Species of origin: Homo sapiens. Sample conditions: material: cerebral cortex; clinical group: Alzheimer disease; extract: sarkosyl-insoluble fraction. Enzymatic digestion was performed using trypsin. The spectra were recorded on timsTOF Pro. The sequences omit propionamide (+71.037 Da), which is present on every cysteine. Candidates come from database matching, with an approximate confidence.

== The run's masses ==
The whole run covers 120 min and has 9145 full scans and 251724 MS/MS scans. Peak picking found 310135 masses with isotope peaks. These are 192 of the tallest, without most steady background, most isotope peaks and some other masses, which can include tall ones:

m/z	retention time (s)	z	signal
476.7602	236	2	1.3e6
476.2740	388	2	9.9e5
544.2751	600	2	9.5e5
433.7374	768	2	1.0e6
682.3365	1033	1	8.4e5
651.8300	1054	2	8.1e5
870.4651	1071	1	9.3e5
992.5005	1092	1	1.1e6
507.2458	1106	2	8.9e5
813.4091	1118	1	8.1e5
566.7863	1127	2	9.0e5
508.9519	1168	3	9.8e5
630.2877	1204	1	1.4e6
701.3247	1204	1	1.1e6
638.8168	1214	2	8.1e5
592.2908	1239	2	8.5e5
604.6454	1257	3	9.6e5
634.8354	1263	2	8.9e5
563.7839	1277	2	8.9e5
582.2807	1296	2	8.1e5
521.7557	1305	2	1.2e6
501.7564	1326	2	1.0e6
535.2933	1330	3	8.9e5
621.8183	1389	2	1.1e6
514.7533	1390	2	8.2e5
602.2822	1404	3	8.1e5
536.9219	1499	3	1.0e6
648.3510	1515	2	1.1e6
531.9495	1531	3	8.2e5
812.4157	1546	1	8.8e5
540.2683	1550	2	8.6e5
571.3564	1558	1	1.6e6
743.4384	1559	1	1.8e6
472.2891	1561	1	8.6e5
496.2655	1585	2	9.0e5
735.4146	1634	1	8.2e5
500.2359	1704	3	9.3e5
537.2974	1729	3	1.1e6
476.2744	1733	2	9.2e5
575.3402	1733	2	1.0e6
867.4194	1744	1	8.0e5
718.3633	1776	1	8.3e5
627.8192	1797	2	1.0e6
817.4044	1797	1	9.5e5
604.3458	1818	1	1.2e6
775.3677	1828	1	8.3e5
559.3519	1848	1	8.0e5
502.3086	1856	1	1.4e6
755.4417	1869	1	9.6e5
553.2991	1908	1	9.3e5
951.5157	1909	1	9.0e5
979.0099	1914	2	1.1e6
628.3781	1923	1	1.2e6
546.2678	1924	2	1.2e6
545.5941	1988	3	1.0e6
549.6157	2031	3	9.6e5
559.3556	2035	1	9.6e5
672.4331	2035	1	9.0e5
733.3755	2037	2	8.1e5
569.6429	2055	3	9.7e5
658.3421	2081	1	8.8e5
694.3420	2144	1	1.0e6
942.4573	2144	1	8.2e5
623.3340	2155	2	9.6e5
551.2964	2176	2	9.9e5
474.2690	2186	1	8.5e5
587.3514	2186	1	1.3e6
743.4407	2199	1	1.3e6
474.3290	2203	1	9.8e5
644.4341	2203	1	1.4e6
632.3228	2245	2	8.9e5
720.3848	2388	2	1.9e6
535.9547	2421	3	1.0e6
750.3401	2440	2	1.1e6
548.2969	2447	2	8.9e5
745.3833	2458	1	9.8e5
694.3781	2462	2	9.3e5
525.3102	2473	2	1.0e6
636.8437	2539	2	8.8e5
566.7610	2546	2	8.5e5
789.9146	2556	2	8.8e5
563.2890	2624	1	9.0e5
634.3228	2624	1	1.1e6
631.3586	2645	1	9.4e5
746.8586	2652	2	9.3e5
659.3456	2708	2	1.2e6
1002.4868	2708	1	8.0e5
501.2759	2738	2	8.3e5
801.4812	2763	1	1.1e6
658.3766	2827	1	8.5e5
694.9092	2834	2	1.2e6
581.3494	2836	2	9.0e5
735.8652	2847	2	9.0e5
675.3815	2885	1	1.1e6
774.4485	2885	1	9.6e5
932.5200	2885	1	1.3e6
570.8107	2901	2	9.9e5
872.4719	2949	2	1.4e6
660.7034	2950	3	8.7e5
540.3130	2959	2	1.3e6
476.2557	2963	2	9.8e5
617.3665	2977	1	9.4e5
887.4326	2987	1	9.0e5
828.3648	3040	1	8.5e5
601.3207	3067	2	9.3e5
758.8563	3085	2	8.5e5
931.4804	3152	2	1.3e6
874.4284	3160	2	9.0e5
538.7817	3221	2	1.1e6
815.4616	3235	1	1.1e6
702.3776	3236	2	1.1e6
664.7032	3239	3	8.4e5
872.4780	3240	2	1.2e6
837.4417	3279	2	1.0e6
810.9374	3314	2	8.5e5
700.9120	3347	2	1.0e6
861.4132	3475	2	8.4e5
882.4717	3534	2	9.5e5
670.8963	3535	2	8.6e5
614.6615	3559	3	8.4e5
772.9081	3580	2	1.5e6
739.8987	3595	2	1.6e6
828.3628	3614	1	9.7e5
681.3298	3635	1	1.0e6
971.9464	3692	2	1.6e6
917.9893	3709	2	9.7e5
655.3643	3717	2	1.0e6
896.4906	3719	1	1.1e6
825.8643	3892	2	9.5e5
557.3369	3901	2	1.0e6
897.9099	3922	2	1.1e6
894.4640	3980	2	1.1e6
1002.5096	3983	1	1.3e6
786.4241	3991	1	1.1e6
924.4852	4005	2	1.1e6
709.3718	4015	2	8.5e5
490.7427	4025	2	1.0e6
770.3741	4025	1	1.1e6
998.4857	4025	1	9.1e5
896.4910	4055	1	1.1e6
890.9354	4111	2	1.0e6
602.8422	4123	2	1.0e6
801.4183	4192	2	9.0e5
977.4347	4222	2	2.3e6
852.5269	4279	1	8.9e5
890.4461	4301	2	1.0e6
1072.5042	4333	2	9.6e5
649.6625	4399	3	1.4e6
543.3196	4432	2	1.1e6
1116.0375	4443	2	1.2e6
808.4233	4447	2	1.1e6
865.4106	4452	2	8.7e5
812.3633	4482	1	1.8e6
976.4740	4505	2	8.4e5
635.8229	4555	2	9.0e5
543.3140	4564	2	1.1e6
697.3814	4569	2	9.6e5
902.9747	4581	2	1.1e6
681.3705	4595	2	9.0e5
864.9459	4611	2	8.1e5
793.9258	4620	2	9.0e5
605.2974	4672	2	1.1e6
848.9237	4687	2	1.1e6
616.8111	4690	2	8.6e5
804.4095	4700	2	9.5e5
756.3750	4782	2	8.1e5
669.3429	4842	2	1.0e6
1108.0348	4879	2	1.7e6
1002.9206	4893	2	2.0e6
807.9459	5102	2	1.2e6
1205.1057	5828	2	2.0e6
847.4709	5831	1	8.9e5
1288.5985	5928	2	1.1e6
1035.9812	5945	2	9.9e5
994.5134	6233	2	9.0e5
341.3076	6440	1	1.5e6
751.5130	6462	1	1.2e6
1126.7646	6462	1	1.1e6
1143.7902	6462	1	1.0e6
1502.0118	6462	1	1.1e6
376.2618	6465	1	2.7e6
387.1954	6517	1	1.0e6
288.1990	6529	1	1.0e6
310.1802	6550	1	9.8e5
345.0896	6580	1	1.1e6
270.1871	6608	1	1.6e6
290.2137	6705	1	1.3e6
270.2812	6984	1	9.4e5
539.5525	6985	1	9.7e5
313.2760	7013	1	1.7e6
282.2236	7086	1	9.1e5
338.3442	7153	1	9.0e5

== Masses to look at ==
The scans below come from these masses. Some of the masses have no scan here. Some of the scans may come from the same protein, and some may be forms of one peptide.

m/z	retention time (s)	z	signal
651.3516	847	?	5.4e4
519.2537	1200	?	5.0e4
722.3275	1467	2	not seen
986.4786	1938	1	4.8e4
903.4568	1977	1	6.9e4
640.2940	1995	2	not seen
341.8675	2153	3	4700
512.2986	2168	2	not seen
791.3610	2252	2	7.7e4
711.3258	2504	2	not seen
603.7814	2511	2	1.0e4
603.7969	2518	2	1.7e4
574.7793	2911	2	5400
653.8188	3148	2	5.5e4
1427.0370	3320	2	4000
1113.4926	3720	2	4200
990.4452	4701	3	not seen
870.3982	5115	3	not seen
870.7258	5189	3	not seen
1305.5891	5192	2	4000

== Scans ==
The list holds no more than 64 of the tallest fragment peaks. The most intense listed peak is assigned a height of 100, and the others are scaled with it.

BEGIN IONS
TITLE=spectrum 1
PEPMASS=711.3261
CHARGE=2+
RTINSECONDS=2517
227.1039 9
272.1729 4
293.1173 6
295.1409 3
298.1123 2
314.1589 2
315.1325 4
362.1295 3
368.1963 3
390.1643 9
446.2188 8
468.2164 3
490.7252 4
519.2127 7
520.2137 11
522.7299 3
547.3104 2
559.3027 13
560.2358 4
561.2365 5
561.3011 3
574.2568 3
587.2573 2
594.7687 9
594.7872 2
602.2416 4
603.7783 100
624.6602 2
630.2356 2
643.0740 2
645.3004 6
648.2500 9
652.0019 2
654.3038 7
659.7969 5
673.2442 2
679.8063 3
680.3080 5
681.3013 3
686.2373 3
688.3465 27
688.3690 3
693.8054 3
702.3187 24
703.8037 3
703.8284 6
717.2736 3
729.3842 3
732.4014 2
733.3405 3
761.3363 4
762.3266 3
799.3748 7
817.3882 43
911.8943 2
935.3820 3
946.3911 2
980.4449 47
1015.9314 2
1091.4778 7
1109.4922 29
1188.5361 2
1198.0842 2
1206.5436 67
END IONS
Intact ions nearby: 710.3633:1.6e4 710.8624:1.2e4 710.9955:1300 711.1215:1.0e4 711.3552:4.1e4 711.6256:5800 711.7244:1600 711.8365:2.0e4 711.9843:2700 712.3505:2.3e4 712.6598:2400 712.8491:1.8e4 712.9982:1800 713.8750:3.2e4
What each peak is: 272.1729 y2+ +PR; 446.2188 y3+ +C; 559.3027 y4+ +L; 688.3465 y5+ +E; 817.3882 y6+ +E; 980.4449 y7+ +Y; 490.7252 y7++; 1109.4922 y8+ +E; 1206.5436 y9+ +P; 603.7783 y9++; 654.3038 y10++ +T; 799.3748 y6-H2O+; 1091.4778 y8-H2O+; 1188.5361 y9-H2O+; 594.7687 y9-H2O++; 645.3004 y10-H2O++; 295.1409 b3-H2O+; 717.2736 b6-NH3+; 702.3187 prec-H2O++; 227.1039 internal PE; 390.1643 internal PEY; 519.2127 internal PEYE; 648.2500 internal PEYEE; 761.3363 internal PEYEEL
Best hit: NTPEYEELCPR, very high

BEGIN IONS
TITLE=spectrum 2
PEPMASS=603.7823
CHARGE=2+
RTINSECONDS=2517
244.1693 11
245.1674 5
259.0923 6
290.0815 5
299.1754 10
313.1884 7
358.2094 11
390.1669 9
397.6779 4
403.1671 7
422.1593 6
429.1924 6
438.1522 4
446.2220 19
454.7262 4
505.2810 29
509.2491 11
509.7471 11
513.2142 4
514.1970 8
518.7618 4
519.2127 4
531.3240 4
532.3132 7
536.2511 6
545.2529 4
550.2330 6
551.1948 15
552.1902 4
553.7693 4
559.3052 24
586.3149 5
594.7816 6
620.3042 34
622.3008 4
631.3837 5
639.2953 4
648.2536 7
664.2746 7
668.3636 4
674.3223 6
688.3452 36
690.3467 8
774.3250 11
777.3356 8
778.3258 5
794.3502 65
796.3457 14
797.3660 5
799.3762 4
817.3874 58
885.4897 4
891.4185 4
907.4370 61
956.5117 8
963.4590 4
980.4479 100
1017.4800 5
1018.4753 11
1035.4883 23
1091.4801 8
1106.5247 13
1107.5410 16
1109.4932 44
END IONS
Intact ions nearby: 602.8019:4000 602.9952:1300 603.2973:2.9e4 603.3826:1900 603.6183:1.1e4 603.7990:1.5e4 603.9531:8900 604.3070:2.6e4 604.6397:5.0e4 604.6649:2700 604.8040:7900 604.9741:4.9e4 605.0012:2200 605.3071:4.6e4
Compared with scan 1, the neutral mass is about 215.09 Da lighter. The peaks in common include that scan's y3+, y4+, y5+, y6+, y7+ and y8+.
What each peak is: 446.2220 y3+ +CPR; 559.3052 y4+ +L; 688.3452 y5+ +E; 817.3874 y6+ +E; 980.4479 y7+ +Y; 1109.4932 y8+ +E; 390.1669 b3+ +PEY; 519.2127 b4+ +E; 648.2536 b5+ +E; 429.1924 y3-NH3+; 799.3762 y6-H2O+; 1091.4801 y8-H2O+; 594.7816 prec-H2O++; 422.1593 internal EYE
Best hit: PEYEELCPR, very high

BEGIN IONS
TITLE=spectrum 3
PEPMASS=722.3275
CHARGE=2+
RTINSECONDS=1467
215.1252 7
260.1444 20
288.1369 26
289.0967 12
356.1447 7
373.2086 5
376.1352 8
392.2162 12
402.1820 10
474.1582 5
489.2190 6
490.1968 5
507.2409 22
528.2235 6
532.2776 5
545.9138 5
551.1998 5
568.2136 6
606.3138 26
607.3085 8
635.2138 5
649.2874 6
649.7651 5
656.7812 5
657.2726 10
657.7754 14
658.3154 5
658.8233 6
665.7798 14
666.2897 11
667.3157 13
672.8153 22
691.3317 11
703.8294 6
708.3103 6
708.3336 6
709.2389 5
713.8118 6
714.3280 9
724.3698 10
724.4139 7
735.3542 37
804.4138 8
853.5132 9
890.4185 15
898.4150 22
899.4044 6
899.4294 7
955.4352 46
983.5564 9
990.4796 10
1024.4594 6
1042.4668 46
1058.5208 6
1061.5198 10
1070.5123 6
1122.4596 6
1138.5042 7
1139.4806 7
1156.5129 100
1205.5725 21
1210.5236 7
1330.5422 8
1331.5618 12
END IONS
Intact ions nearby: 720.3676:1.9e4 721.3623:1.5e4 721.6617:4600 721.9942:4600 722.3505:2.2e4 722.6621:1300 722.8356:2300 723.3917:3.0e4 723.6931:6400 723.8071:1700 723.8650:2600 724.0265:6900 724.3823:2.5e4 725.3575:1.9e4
What each peak is: 392.2162 y4+; 507.2409 y5+ +D; 606.3138 y6+ +V; 735.3542 y7+ +E; 898.4150 y8+ +Y; 955.4352 y9+ +G; 1042.4668 y10+ +S; 1156.5129 y11+ +N; 1330.5422 y12+ +C; 665.7798 y12++; 288.1369 b2+ +IC; 402.1820 b3+ +N; 489.2190 b4+ +S; 1139.4806 b10+; 1024.4594 y10-H2O+; 1138.5042 y11-H2O+; 656.7812 y12-H2O++; 657.2726 y12-NH3++; 528.2235 b5-H2O+; 1122.4596 b10-NH3+; 260.1444 a2+; 713.8118 prec-NH3++; 289.0967 internal CN; 657.7754 y12-NH3++ iso1
Best hit: ICNSGYEVDSTGK, very high

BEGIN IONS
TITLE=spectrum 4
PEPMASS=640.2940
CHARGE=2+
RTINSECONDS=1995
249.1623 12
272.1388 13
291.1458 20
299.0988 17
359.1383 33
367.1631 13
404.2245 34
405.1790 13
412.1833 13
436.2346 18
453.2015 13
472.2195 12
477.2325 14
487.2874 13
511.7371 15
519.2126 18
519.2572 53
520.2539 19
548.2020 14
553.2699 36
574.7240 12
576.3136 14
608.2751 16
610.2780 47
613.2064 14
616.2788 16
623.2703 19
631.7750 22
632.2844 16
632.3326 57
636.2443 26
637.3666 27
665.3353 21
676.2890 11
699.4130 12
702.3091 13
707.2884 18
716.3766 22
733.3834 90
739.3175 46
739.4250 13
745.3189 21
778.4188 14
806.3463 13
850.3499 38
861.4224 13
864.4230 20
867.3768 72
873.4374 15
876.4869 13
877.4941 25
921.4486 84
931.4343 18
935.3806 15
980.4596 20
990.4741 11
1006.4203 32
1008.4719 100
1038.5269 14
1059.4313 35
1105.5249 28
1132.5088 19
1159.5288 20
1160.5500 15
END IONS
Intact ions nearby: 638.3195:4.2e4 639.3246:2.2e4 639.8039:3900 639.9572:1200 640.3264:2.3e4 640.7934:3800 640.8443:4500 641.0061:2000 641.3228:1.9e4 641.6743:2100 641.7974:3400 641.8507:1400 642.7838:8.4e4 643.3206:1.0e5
What each peak is: 404.2245 y4+; 519.2572 y5+ +D; 632.3326 y6+ +L; 733.3834 y7+ +T; 864.4230 y8+ +M; 921.4486 y9+ +G; 1008.4719 y10+ +S; 1105.5249 y11+ +P; 553.2699 y11++; 359.1383 b3+ +CPS; 990.4741 y10-H2O+; 631.7750 prec-NH3++
Best hit: CPSGMTLDATGR, very high

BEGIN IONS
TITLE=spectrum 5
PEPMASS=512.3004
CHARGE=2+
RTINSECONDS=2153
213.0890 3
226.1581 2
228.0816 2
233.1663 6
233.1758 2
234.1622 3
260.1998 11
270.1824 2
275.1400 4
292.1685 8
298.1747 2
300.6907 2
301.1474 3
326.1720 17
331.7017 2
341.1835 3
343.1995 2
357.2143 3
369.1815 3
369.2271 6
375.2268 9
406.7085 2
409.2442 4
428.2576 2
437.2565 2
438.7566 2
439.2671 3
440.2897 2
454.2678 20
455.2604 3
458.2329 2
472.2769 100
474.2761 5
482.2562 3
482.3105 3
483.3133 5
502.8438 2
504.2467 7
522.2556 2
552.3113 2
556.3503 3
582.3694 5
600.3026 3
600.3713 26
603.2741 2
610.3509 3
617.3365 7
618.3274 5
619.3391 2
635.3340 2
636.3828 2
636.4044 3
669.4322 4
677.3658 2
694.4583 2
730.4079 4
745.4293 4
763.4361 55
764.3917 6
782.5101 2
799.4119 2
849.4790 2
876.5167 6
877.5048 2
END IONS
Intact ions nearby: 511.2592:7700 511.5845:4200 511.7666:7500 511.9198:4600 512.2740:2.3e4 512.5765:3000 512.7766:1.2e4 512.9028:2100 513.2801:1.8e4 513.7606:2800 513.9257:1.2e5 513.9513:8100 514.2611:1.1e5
What each peak is: 260.1998 y2+ +LK; 375.2268 y3+ +D; 472.2769 y4+ +P; 600.3713 y5+ +K; 300.6907 y5++; 763.4361 y6+ +Y; 876.5167 y7+ +I; 438.7566 y7++; 552.3113 b4+; 764.3917 b6+ +PD; 357.2143 y3-H2O+; 454.2678 y4-H2O+; 582.3694 y5-H2O+; 745.4293 y6-H2O+; 233.1663 a2+; 213.0890 internal PD; 326.1720 internal PDL; 341.1835 internal KPD; 504.2467 internal YKPD
Best hit: FIYKPDLK, very high

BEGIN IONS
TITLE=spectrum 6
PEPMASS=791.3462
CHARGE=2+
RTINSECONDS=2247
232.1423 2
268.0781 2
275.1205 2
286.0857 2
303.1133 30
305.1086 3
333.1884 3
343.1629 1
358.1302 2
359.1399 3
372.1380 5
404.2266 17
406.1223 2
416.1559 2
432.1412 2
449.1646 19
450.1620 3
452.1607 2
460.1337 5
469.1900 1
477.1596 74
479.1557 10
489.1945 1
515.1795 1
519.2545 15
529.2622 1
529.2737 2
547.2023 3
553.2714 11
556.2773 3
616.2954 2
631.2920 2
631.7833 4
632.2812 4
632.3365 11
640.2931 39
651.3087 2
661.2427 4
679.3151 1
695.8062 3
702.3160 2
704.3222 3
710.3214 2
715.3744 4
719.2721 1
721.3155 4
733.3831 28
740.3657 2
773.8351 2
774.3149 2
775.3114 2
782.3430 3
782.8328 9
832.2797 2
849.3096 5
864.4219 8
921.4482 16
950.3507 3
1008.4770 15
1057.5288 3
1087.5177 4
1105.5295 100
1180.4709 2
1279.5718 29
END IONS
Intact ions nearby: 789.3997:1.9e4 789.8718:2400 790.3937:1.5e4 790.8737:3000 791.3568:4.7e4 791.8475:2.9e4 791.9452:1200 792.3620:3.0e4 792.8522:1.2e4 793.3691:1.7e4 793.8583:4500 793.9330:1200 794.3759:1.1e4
Relative to scan 4, this peptide measures about 302.10 Da heavier. Recurring here: scan 4's y5+, y6+, y7+, y8+, y9+, y10+, y11+ and y11++. Shifted by that mass: that scan's b3+ to 661.2427 (b5+ here).
What each peak is: 232.1423 y2+ +GR; 333.1884 y3+ +T; 404.2266 y4+ +A; 519.2545 y5+ +D; 632.3365 y6+ +L; 733.3831 y7+ +T; 864.4219 y8+ +M; 921.4482 y9+ +G; 1008.4770 y10+ +S; 1105.5295 y11+ +P; 553.2714 y11++; 1279.5718 y12+ +C; 640.2931 y12++; 704.3222 y13++ +Q; 303.1133 b2+ +CQ; 477.1596 b3+ +C; 661.2427 b5+ +PS; 849.3096 b7+ +GM; 950.3507 b8+ +T; 715.3744 y7-H2O+; 1087.5177 y11-H2O+; 631.2920 y12-H2O++; 631.7833 y12-NH3++; 695.8062 y13-NH3++; 286.0857 b2-NH3+; 460.1337 b3-NH3+; 832.2797 b7-NH3+; 275.1205 a2+; 449.1646 a3+; 782.3430 prec-H2O++; 782.8328 prec-NH3++; 359.1399 internal CPS; 632.2812 y12-NH3++ iso1
Best hit: CQCPSGMTLDATGR, very high

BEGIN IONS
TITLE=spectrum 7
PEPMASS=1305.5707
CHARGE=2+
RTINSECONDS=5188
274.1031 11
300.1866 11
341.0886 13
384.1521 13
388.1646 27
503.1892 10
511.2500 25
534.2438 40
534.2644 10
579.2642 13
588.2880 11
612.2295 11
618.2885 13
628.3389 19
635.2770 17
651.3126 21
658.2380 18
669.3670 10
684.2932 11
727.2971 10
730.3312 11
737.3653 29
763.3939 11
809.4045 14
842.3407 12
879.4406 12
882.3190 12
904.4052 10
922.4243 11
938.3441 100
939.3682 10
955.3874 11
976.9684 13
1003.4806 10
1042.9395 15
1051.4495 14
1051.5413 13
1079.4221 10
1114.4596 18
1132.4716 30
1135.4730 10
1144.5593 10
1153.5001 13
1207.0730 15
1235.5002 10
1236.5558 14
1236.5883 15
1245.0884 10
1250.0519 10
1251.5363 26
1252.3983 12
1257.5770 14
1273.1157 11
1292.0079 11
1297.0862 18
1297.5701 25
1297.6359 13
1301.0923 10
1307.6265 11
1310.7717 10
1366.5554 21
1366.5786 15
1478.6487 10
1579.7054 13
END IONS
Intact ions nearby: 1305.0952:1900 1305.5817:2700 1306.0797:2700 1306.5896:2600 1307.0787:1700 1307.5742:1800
What each peak is: 534.2438 y4+; 938.3441 y7+ +CDN(deam); 1251.5363 y10+ +SLL; 1478.6487 y12+ +LN; 388.1646 b3+ +NCV; 503.1892 b4+ +D; 1132.4716 b9+; 842.3407 b7-NH3+; 1114.4596 b9-H2O+
Best hit: NCVDINECVLNSLLCDN(deam)GQCR, moderate

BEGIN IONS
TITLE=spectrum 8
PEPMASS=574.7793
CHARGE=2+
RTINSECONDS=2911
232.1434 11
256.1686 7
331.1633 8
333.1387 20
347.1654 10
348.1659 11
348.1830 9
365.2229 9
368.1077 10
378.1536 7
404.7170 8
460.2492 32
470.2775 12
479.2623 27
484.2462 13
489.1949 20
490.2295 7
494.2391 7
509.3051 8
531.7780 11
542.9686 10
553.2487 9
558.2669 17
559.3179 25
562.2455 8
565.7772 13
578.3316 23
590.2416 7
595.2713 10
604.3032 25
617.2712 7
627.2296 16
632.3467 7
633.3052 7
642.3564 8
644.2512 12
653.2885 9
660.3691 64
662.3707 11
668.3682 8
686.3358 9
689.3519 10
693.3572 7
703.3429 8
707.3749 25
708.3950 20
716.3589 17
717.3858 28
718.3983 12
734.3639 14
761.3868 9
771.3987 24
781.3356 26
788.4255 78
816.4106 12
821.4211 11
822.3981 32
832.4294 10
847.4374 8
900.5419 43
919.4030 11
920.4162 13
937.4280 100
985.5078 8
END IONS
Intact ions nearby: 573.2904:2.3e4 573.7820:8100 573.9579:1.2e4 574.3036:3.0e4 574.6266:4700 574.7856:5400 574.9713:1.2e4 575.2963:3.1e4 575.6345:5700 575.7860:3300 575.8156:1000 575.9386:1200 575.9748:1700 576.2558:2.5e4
What each peak is: 232.1434 y2+ +GR; 347.1654 y3+ +D; 460.2492 y4+ +I; 559.3179 y5+ +V; 660.3691 y6+ +T; 788.4255 y7+ +Q; 489.1949 b3+ +CWQ; 590.2416 b4+ +T; 642.3564 y6-H2O+; 771.3987 y7-NH3+; 333.1387 a2+; 562.2455 a4+; 565.7772 prec-H2O++
Best hit: CWQTVIDGR, very high

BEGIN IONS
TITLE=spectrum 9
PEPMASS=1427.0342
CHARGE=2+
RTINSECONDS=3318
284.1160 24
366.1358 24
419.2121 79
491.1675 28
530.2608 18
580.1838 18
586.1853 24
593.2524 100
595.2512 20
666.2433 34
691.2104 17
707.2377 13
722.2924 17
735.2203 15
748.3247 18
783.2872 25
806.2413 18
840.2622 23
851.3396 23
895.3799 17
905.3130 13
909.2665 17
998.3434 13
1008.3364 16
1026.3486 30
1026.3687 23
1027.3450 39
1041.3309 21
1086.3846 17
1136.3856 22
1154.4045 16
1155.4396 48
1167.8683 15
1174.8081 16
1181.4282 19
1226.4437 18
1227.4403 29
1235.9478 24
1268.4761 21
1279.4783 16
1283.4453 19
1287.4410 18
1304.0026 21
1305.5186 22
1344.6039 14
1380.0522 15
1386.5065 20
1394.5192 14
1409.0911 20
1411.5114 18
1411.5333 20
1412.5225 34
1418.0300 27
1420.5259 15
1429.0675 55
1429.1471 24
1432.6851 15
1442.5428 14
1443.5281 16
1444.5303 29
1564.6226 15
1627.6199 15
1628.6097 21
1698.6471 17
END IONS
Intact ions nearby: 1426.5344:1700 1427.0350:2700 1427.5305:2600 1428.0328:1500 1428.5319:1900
What each peak is: 419.2121 y3+ +PM(ox)R; 593.2524 y4+ +C; 722.2924 y5+ +E; 851.3396 y6+ +E; 1283.4453 y9+ +EEC; 1627.6199 y12+ +WGT; 840.2622 b6+; 1026.3486 b8+ +SV; 1154.4045 b10+ +GA; 1411.5333 b12+ +AW; 1698.6471 b15+ +GTE; 909.2665 b7-H2O+; 1008.3364 b8-H2O+; 1136.3856 b10-H2O+; 1418.0300 prec-NH3++; 1027.3450 b8+ iso1; 1628.6097 y12+ iso1
Best hit: MDACCCSVGAAWGTEECEECPM(ox)R isolated at M+1, moderate; else MDACCCSVGAAWGTEECEECP(ox)MR isolated at M+1, very low

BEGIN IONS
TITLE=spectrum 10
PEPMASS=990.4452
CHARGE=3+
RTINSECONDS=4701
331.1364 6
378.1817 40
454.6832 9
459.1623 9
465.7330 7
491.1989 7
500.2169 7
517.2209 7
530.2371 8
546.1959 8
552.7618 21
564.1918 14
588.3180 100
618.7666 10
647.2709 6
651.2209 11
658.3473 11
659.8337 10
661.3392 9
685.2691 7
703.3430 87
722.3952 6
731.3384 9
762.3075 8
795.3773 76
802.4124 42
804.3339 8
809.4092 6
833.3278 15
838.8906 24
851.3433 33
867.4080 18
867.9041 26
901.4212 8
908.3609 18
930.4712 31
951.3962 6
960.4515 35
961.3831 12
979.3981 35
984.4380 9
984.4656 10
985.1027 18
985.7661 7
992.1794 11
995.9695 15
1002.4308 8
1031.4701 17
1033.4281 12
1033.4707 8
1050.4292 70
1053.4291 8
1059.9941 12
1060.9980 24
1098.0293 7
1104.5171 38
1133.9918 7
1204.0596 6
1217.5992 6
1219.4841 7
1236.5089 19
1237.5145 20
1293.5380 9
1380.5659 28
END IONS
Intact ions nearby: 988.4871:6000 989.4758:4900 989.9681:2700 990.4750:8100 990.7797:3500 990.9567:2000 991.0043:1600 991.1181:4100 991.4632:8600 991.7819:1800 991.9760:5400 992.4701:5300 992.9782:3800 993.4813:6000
What each peak is: 378.1817 y3+ +CGK; 588.3180 y5+ +PI; 703.3430 y6+ +D; 802.4124 y7+ +V; 930.4712 y8+ +Q; 465.7330 y8++; 1104.5171 y9+ +C; 552.7618 y9++; 1217.5992 y10+ +L; 659.8337 y11++ +T; 795.3773 y13++ +PC; 838.8906 y14++ +S; 867.4080 y15++ +G; 960.4515 y16++ +W; 995.9695 y17++ +A; 1031.4701 y18++ +A; 1059.9941 y19++ +G; 564.1918 b4+; 651.2209 b5+ +S; 851.3433 b7+ +SL; 908.3609 b8+ +G; 979.3981 b9+ +A; 1050.4292 b10+ +A; 1236.5089 b11+ +W; 1293.5380 b12+ +G; 1380.5659 b13+ +S; 833.3278 b7-H2O+; 961.3831 b9-H2O+; 1219.4841 b11-NH3+; 951.3962 a9+; 984.4380 prec-H2O+++; 500.2169 internal DPIC; 867.9041 y15++ iso1; 1237.5145 b11+ iso1
Best hit: SQCCSSLGAAWGSPCTLCQVDPICGK, very high

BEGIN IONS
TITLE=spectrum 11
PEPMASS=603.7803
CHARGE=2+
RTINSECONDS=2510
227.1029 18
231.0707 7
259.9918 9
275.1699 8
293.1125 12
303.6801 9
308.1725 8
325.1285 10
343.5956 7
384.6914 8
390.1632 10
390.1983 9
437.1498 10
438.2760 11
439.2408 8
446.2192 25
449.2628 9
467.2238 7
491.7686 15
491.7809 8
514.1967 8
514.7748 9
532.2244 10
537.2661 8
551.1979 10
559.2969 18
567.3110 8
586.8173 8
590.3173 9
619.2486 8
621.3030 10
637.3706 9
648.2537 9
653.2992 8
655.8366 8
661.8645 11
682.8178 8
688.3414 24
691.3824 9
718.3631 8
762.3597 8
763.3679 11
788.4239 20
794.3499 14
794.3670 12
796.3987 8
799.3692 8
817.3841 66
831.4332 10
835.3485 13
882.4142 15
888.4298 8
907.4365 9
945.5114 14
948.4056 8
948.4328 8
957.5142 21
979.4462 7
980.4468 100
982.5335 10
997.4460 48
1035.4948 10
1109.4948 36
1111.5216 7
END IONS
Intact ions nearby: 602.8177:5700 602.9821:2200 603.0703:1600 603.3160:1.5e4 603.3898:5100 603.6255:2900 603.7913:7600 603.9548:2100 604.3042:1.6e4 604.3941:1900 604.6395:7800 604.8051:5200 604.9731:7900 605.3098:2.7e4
Same precursor as scan 2 and at about the same time. The peaks in common include scan 2's b3+, b5+, y3+, y4+, y5+, y6+, y7+ and y8+.
What each peak is: 446.2192 y3+ +CPR; 559.2969 y4+ +L; 688.3414 y5+ +E; 817.3841 y6+ +E; 980.4468 y7+ +Y; 1109.4948 y8+ +E; 227.1029 b2+ +PE; 390.1632 b3+ +Y; 648.2537 b5+ +EE; 799.3692 y6-H2O+; 551.1979 internal EYEE
Best hit: PEYEELCPR, very high

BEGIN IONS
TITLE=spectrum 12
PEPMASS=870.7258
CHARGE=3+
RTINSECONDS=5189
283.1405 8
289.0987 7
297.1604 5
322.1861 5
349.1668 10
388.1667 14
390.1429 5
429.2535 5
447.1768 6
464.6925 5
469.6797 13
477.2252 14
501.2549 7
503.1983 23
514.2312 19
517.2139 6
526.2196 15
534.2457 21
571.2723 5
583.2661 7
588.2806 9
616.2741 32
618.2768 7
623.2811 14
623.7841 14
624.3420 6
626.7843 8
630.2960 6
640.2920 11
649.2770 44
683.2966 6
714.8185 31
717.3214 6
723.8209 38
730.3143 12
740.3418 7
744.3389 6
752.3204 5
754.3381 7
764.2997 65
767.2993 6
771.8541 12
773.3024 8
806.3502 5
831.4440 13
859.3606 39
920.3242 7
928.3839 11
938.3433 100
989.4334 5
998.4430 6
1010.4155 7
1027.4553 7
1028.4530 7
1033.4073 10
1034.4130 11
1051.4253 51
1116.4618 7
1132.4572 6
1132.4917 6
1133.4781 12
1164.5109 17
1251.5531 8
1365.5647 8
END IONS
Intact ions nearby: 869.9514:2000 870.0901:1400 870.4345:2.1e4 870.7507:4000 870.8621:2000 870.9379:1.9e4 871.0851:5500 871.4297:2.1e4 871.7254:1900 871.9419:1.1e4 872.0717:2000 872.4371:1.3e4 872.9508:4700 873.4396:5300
What each peak is: 349.1668 y2+ +CR; 477.2252 y3+ +Q; 534.2457 y4+ +G; 649.2770 y5+ +N(deam); 764.2997 y6+ +D; 938.3433 y7+ +C; 469.6797 y7++; 1051.4253 y8+ +L; 526.2196 y8++; 1164.5109 y9+ +L; 1251.5531 y10+ +S; 1365.5647 y11+ +N; 683.2966 y11++; 289.0987 b2+ +NC; 388.1667 b3+ +V; 503.1983 b4+ +D; 616.2741 b5+ +I; 730.3143 b6+ +N; 859.3606 b7+ +E; 1033.4073 b8+ +C; 1132.4917 b9+ +V; 517.2139 y4-NH3+; 920.3242 y7-H2O+; 1034.4130 y8-NH3+; 989.4334 y16-NH3++; 588.2806 a5+
Best hit: NCVDINECVLNSLLCDN(deam)GQCR, very high

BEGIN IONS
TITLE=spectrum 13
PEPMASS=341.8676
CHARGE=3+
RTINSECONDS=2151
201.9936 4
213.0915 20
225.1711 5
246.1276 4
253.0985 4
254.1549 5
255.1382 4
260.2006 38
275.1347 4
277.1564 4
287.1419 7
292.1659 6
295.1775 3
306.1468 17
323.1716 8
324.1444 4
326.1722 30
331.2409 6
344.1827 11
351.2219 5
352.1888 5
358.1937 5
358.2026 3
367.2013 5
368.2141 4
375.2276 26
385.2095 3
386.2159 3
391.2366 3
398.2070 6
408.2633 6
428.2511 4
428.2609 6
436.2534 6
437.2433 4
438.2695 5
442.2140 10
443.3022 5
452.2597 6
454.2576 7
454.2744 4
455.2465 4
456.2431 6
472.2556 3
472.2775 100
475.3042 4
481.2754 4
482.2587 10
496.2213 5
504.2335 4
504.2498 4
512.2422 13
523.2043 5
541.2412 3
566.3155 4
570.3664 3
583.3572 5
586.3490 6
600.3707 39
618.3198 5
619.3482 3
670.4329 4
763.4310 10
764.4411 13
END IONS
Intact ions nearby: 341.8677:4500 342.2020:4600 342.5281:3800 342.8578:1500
Same neutral mass as scan 5, in a different charge state and at about the same time. The peaks in common include scan 5's y2+, y3+, y4+, y5+ and y6+.
What each peak is: 260.2006 y2+ +LK; 375.2276 y3+ +D; 472.2775 y4+ +P; 600.3707 y5+ +K; 763.4310 y6+ +Y; 358.1937 y3-NH3+; 454.2744 y4-H2O+; 455.2465 y4-NH3+; 326.1722 internal PDL; 504.2498 internal YKPD
Best hit: FIYKPDLK, very high

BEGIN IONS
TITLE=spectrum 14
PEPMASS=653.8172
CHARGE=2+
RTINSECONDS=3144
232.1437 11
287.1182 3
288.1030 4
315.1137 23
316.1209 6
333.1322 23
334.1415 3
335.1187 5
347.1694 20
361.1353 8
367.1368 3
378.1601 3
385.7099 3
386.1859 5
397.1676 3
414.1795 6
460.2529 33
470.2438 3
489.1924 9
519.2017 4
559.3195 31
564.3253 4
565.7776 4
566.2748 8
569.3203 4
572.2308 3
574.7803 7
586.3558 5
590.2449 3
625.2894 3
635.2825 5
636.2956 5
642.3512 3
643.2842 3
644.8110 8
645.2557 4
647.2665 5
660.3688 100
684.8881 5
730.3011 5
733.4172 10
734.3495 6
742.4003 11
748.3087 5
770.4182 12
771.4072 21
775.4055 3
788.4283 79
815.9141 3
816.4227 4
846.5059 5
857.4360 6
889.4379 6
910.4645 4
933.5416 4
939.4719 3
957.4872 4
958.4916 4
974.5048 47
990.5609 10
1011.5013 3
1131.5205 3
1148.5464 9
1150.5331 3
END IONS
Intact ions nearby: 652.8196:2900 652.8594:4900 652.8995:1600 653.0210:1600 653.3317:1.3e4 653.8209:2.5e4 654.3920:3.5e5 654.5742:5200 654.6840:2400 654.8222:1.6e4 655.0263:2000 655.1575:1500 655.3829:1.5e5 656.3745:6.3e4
Relative to scan 8, this peptide measures about 158.08 Da heavier. The peaks in common include that scan's y2+, y3+, y4+, y5+, y6+ and y7+. Moved by the same mass: that scan's b3+ to 647.2665 (b5+ here), b4+ to 748.3087 (b6+ here).
What each peak is: 232.1437 y2+ +GR; 347.1694 y3+ +D; 460.2529 y4+ +I; 559.3195 y5+ +V; 660.3688 y6+ +T; 788.4283 y7+ +Q; 974.5048 y8+ +W; 1148.5464 y9+ +C; 574.7803 y9++; 519.2017 b4+; 647.2665 b5+ +Q; 748.3087 b6+ +T; 642.3512 y6-H2O+; 770.4182 y7-H2O+; 771.4072 y7-NH3+; 385.7099 y7-H2O++; 957.4872 y8-NH3+; 1131.5205 y9-NH3+; 565.7776 y9-H2O++; 566.2748 y9-NH3++; 315.1137 b3-H2O+; 730.3011 b6-H2O+; 644.8110 prec-H2O++; 361.1353 internal CW; 489.1924 internal CWQ; 958.4916 y8-NH3+ iso1
Best hit: GTCWQTVIDGR, very high

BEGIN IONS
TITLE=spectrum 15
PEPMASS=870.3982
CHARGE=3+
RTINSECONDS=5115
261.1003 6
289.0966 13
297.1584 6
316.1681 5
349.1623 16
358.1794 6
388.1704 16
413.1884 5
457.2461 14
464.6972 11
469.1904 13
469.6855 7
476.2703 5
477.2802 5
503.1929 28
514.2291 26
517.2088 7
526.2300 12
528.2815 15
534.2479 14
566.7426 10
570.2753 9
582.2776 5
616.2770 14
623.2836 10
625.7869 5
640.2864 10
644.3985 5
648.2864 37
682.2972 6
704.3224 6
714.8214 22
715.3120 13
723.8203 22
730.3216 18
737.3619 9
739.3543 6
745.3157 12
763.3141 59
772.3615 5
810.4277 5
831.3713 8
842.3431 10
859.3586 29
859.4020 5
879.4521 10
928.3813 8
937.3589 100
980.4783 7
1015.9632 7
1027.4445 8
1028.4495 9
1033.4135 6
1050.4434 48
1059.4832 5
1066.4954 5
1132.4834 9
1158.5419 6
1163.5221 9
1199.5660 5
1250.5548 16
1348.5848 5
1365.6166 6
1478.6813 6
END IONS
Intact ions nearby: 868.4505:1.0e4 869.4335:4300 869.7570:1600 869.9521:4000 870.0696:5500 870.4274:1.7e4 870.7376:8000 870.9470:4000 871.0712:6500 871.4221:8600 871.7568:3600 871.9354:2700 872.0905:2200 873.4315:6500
Against scan 12, the neutral mass is about 0.98 Da lighter. The peaks in common include scan 12's b4+, b5+, b6+, b7+, b8+, b9+, y2+ and y4+. Shifted by that mass, divided by the ion's charge: scan 12's y5+ to 648.2864, y6+ to 763.3141, y7+ to 937.3589, y7++ to 469.1904, y8+ to 1050.4434.
What each peak is: 349.1623 y2+ +CR; 534.2479 y4+ +GQ; 648.2864 y5+ +N; 763.3141 y6+ +D; 937.3589 y7+ +C; 469.1904 y7++; 1050.4434 y8+ +L; 1163.5221 y9+ +L; 582.2776 y9++; 1250.5548 y10+ +S; 625.7869 y10++; 739.3543 y12++ +LN; 289.0966 b2+ +NC; 388.1704 b3+ +V; 503.1929 b4+ +D; 616.2770 b5+ +I; 730.3216 b6+ +N; 859.3586 b7+ +E; 1033.4135 b8+ +C; 1132.4834 b9+ +V; 517.2088 y4-NH3+; 745.3157 y6-H2O+; 842.3431 b7-NH3+; 261.1003 a2+; 831.3713 a7+
Best hit: NCVDINECVLNSLLCDNGQCR, very high

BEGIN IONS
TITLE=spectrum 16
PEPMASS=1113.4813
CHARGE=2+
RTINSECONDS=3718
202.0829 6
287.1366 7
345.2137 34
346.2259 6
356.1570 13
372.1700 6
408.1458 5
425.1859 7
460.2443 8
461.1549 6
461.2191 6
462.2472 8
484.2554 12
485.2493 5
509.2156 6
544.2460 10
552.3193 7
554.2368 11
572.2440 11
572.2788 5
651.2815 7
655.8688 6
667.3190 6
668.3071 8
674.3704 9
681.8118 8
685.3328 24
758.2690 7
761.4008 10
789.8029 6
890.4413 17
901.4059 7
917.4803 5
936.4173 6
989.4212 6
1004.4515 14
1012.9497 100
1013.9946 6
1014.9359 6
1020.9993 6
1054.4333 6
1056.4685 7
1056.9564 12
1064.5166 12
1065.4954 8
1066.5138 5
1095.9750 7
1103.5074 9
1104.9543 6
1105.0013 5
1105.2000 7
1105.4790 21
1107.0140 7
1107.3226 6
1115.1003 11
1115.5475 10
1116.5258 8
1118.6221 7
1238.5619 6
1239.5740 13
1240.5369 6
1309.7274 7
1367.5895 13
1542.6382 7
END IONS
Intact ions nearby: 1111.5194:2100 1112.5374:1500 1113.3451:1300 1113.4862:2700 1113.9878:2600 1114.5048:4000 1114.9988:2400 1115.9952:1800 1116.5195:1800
What each peak is: 345.2137 y3+ +PTK; 460.2443 y4+ +D; 674.3704 y6+ +TL; 761.4008 y7+ +S; 890.4413 y8+ +E; 1064.5166 y10+ +SS; 1238.5619 y11+ +C; 1367.5895 y12+ +E; 901.4059 y15++ +FIC; 1012.9497 y18++ +PGS(-h2o); 1056.4685 y19++ +S; 202.0829 b2+ +NS; 356.1570 b4+ +PG; 425.1859 b5+ +S(-h2o); 572.2440 b6+ +F; 685.3328 b7+ +I; 1004.4515 y18-NH3++; 408.1458 b5-NH3+; 554.2368 b6-H2O+; 667.3190 b7-H2O+; 668.3071 b7-NH3+; 1104.9543 prec-NH3++; 484.2554 internal PGS(-h2o)FI
Best hit: NSPGS(-h2o)FICECSSESTLDPTK, high

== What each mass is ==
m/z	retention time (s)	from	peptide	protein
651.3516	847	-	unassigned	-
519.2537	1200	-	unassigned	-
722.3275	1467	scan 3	ICNSGYEVDSTGK	FBN1
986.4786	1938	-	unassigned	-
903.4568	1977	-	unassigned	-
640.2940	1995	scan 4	CPSGMTLDATGR	FBN1
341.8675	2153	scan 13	FIYKPDLK	FBN1
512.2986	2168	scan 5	FIYKPDLK	FBN1
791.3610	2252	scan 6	CQCPSGMTLDATGR	FBN1
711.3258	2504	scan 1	NTPEYEELCPR	FBN1
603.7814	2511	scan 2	PEYEELCPR	FBN1
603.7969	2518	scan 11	PEYEELCPR	FBN1
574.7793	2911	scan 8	CWQTVIDGR	FBN1
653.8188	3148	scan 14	GTCWQTVIDGR	FBN1
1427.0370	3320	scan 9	MDACCCSVGAAWGTEECEECPM(ox)R isolated at M+1 (site uncertain)	FBN1
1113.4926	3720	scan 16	NSPGS(-h2o)FICECSSESTLDPTK	FBN1
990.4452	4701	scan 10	SQCCSSLGAAWGSPCTLCQVDPICGK	FBN1
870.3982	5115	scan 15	NCVDINECVLNSLLCDNGQCR	FBN1
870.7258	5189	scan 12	NCVDINECVLNSLLCDN(deam)GQCR	FBN1
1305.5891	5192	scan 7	NCVDINECVLNSLLCDN(deam)GQCR (uncertain)	FBN1, if the peptide is right

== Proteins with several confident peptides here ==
- Scans 1, 2, 3, 4, 5, 6, 8, 9, 10, 11, 12, 13, 14, 15 and 16: 12 peptides of Fibrillin-1 (FBN1, P35555). These scans cover residues 749-782, 796-803, 823-842, 851-861, 873-898, 935-948 and 977-1010 of its 2871 residues. Scan 7 may belong here too.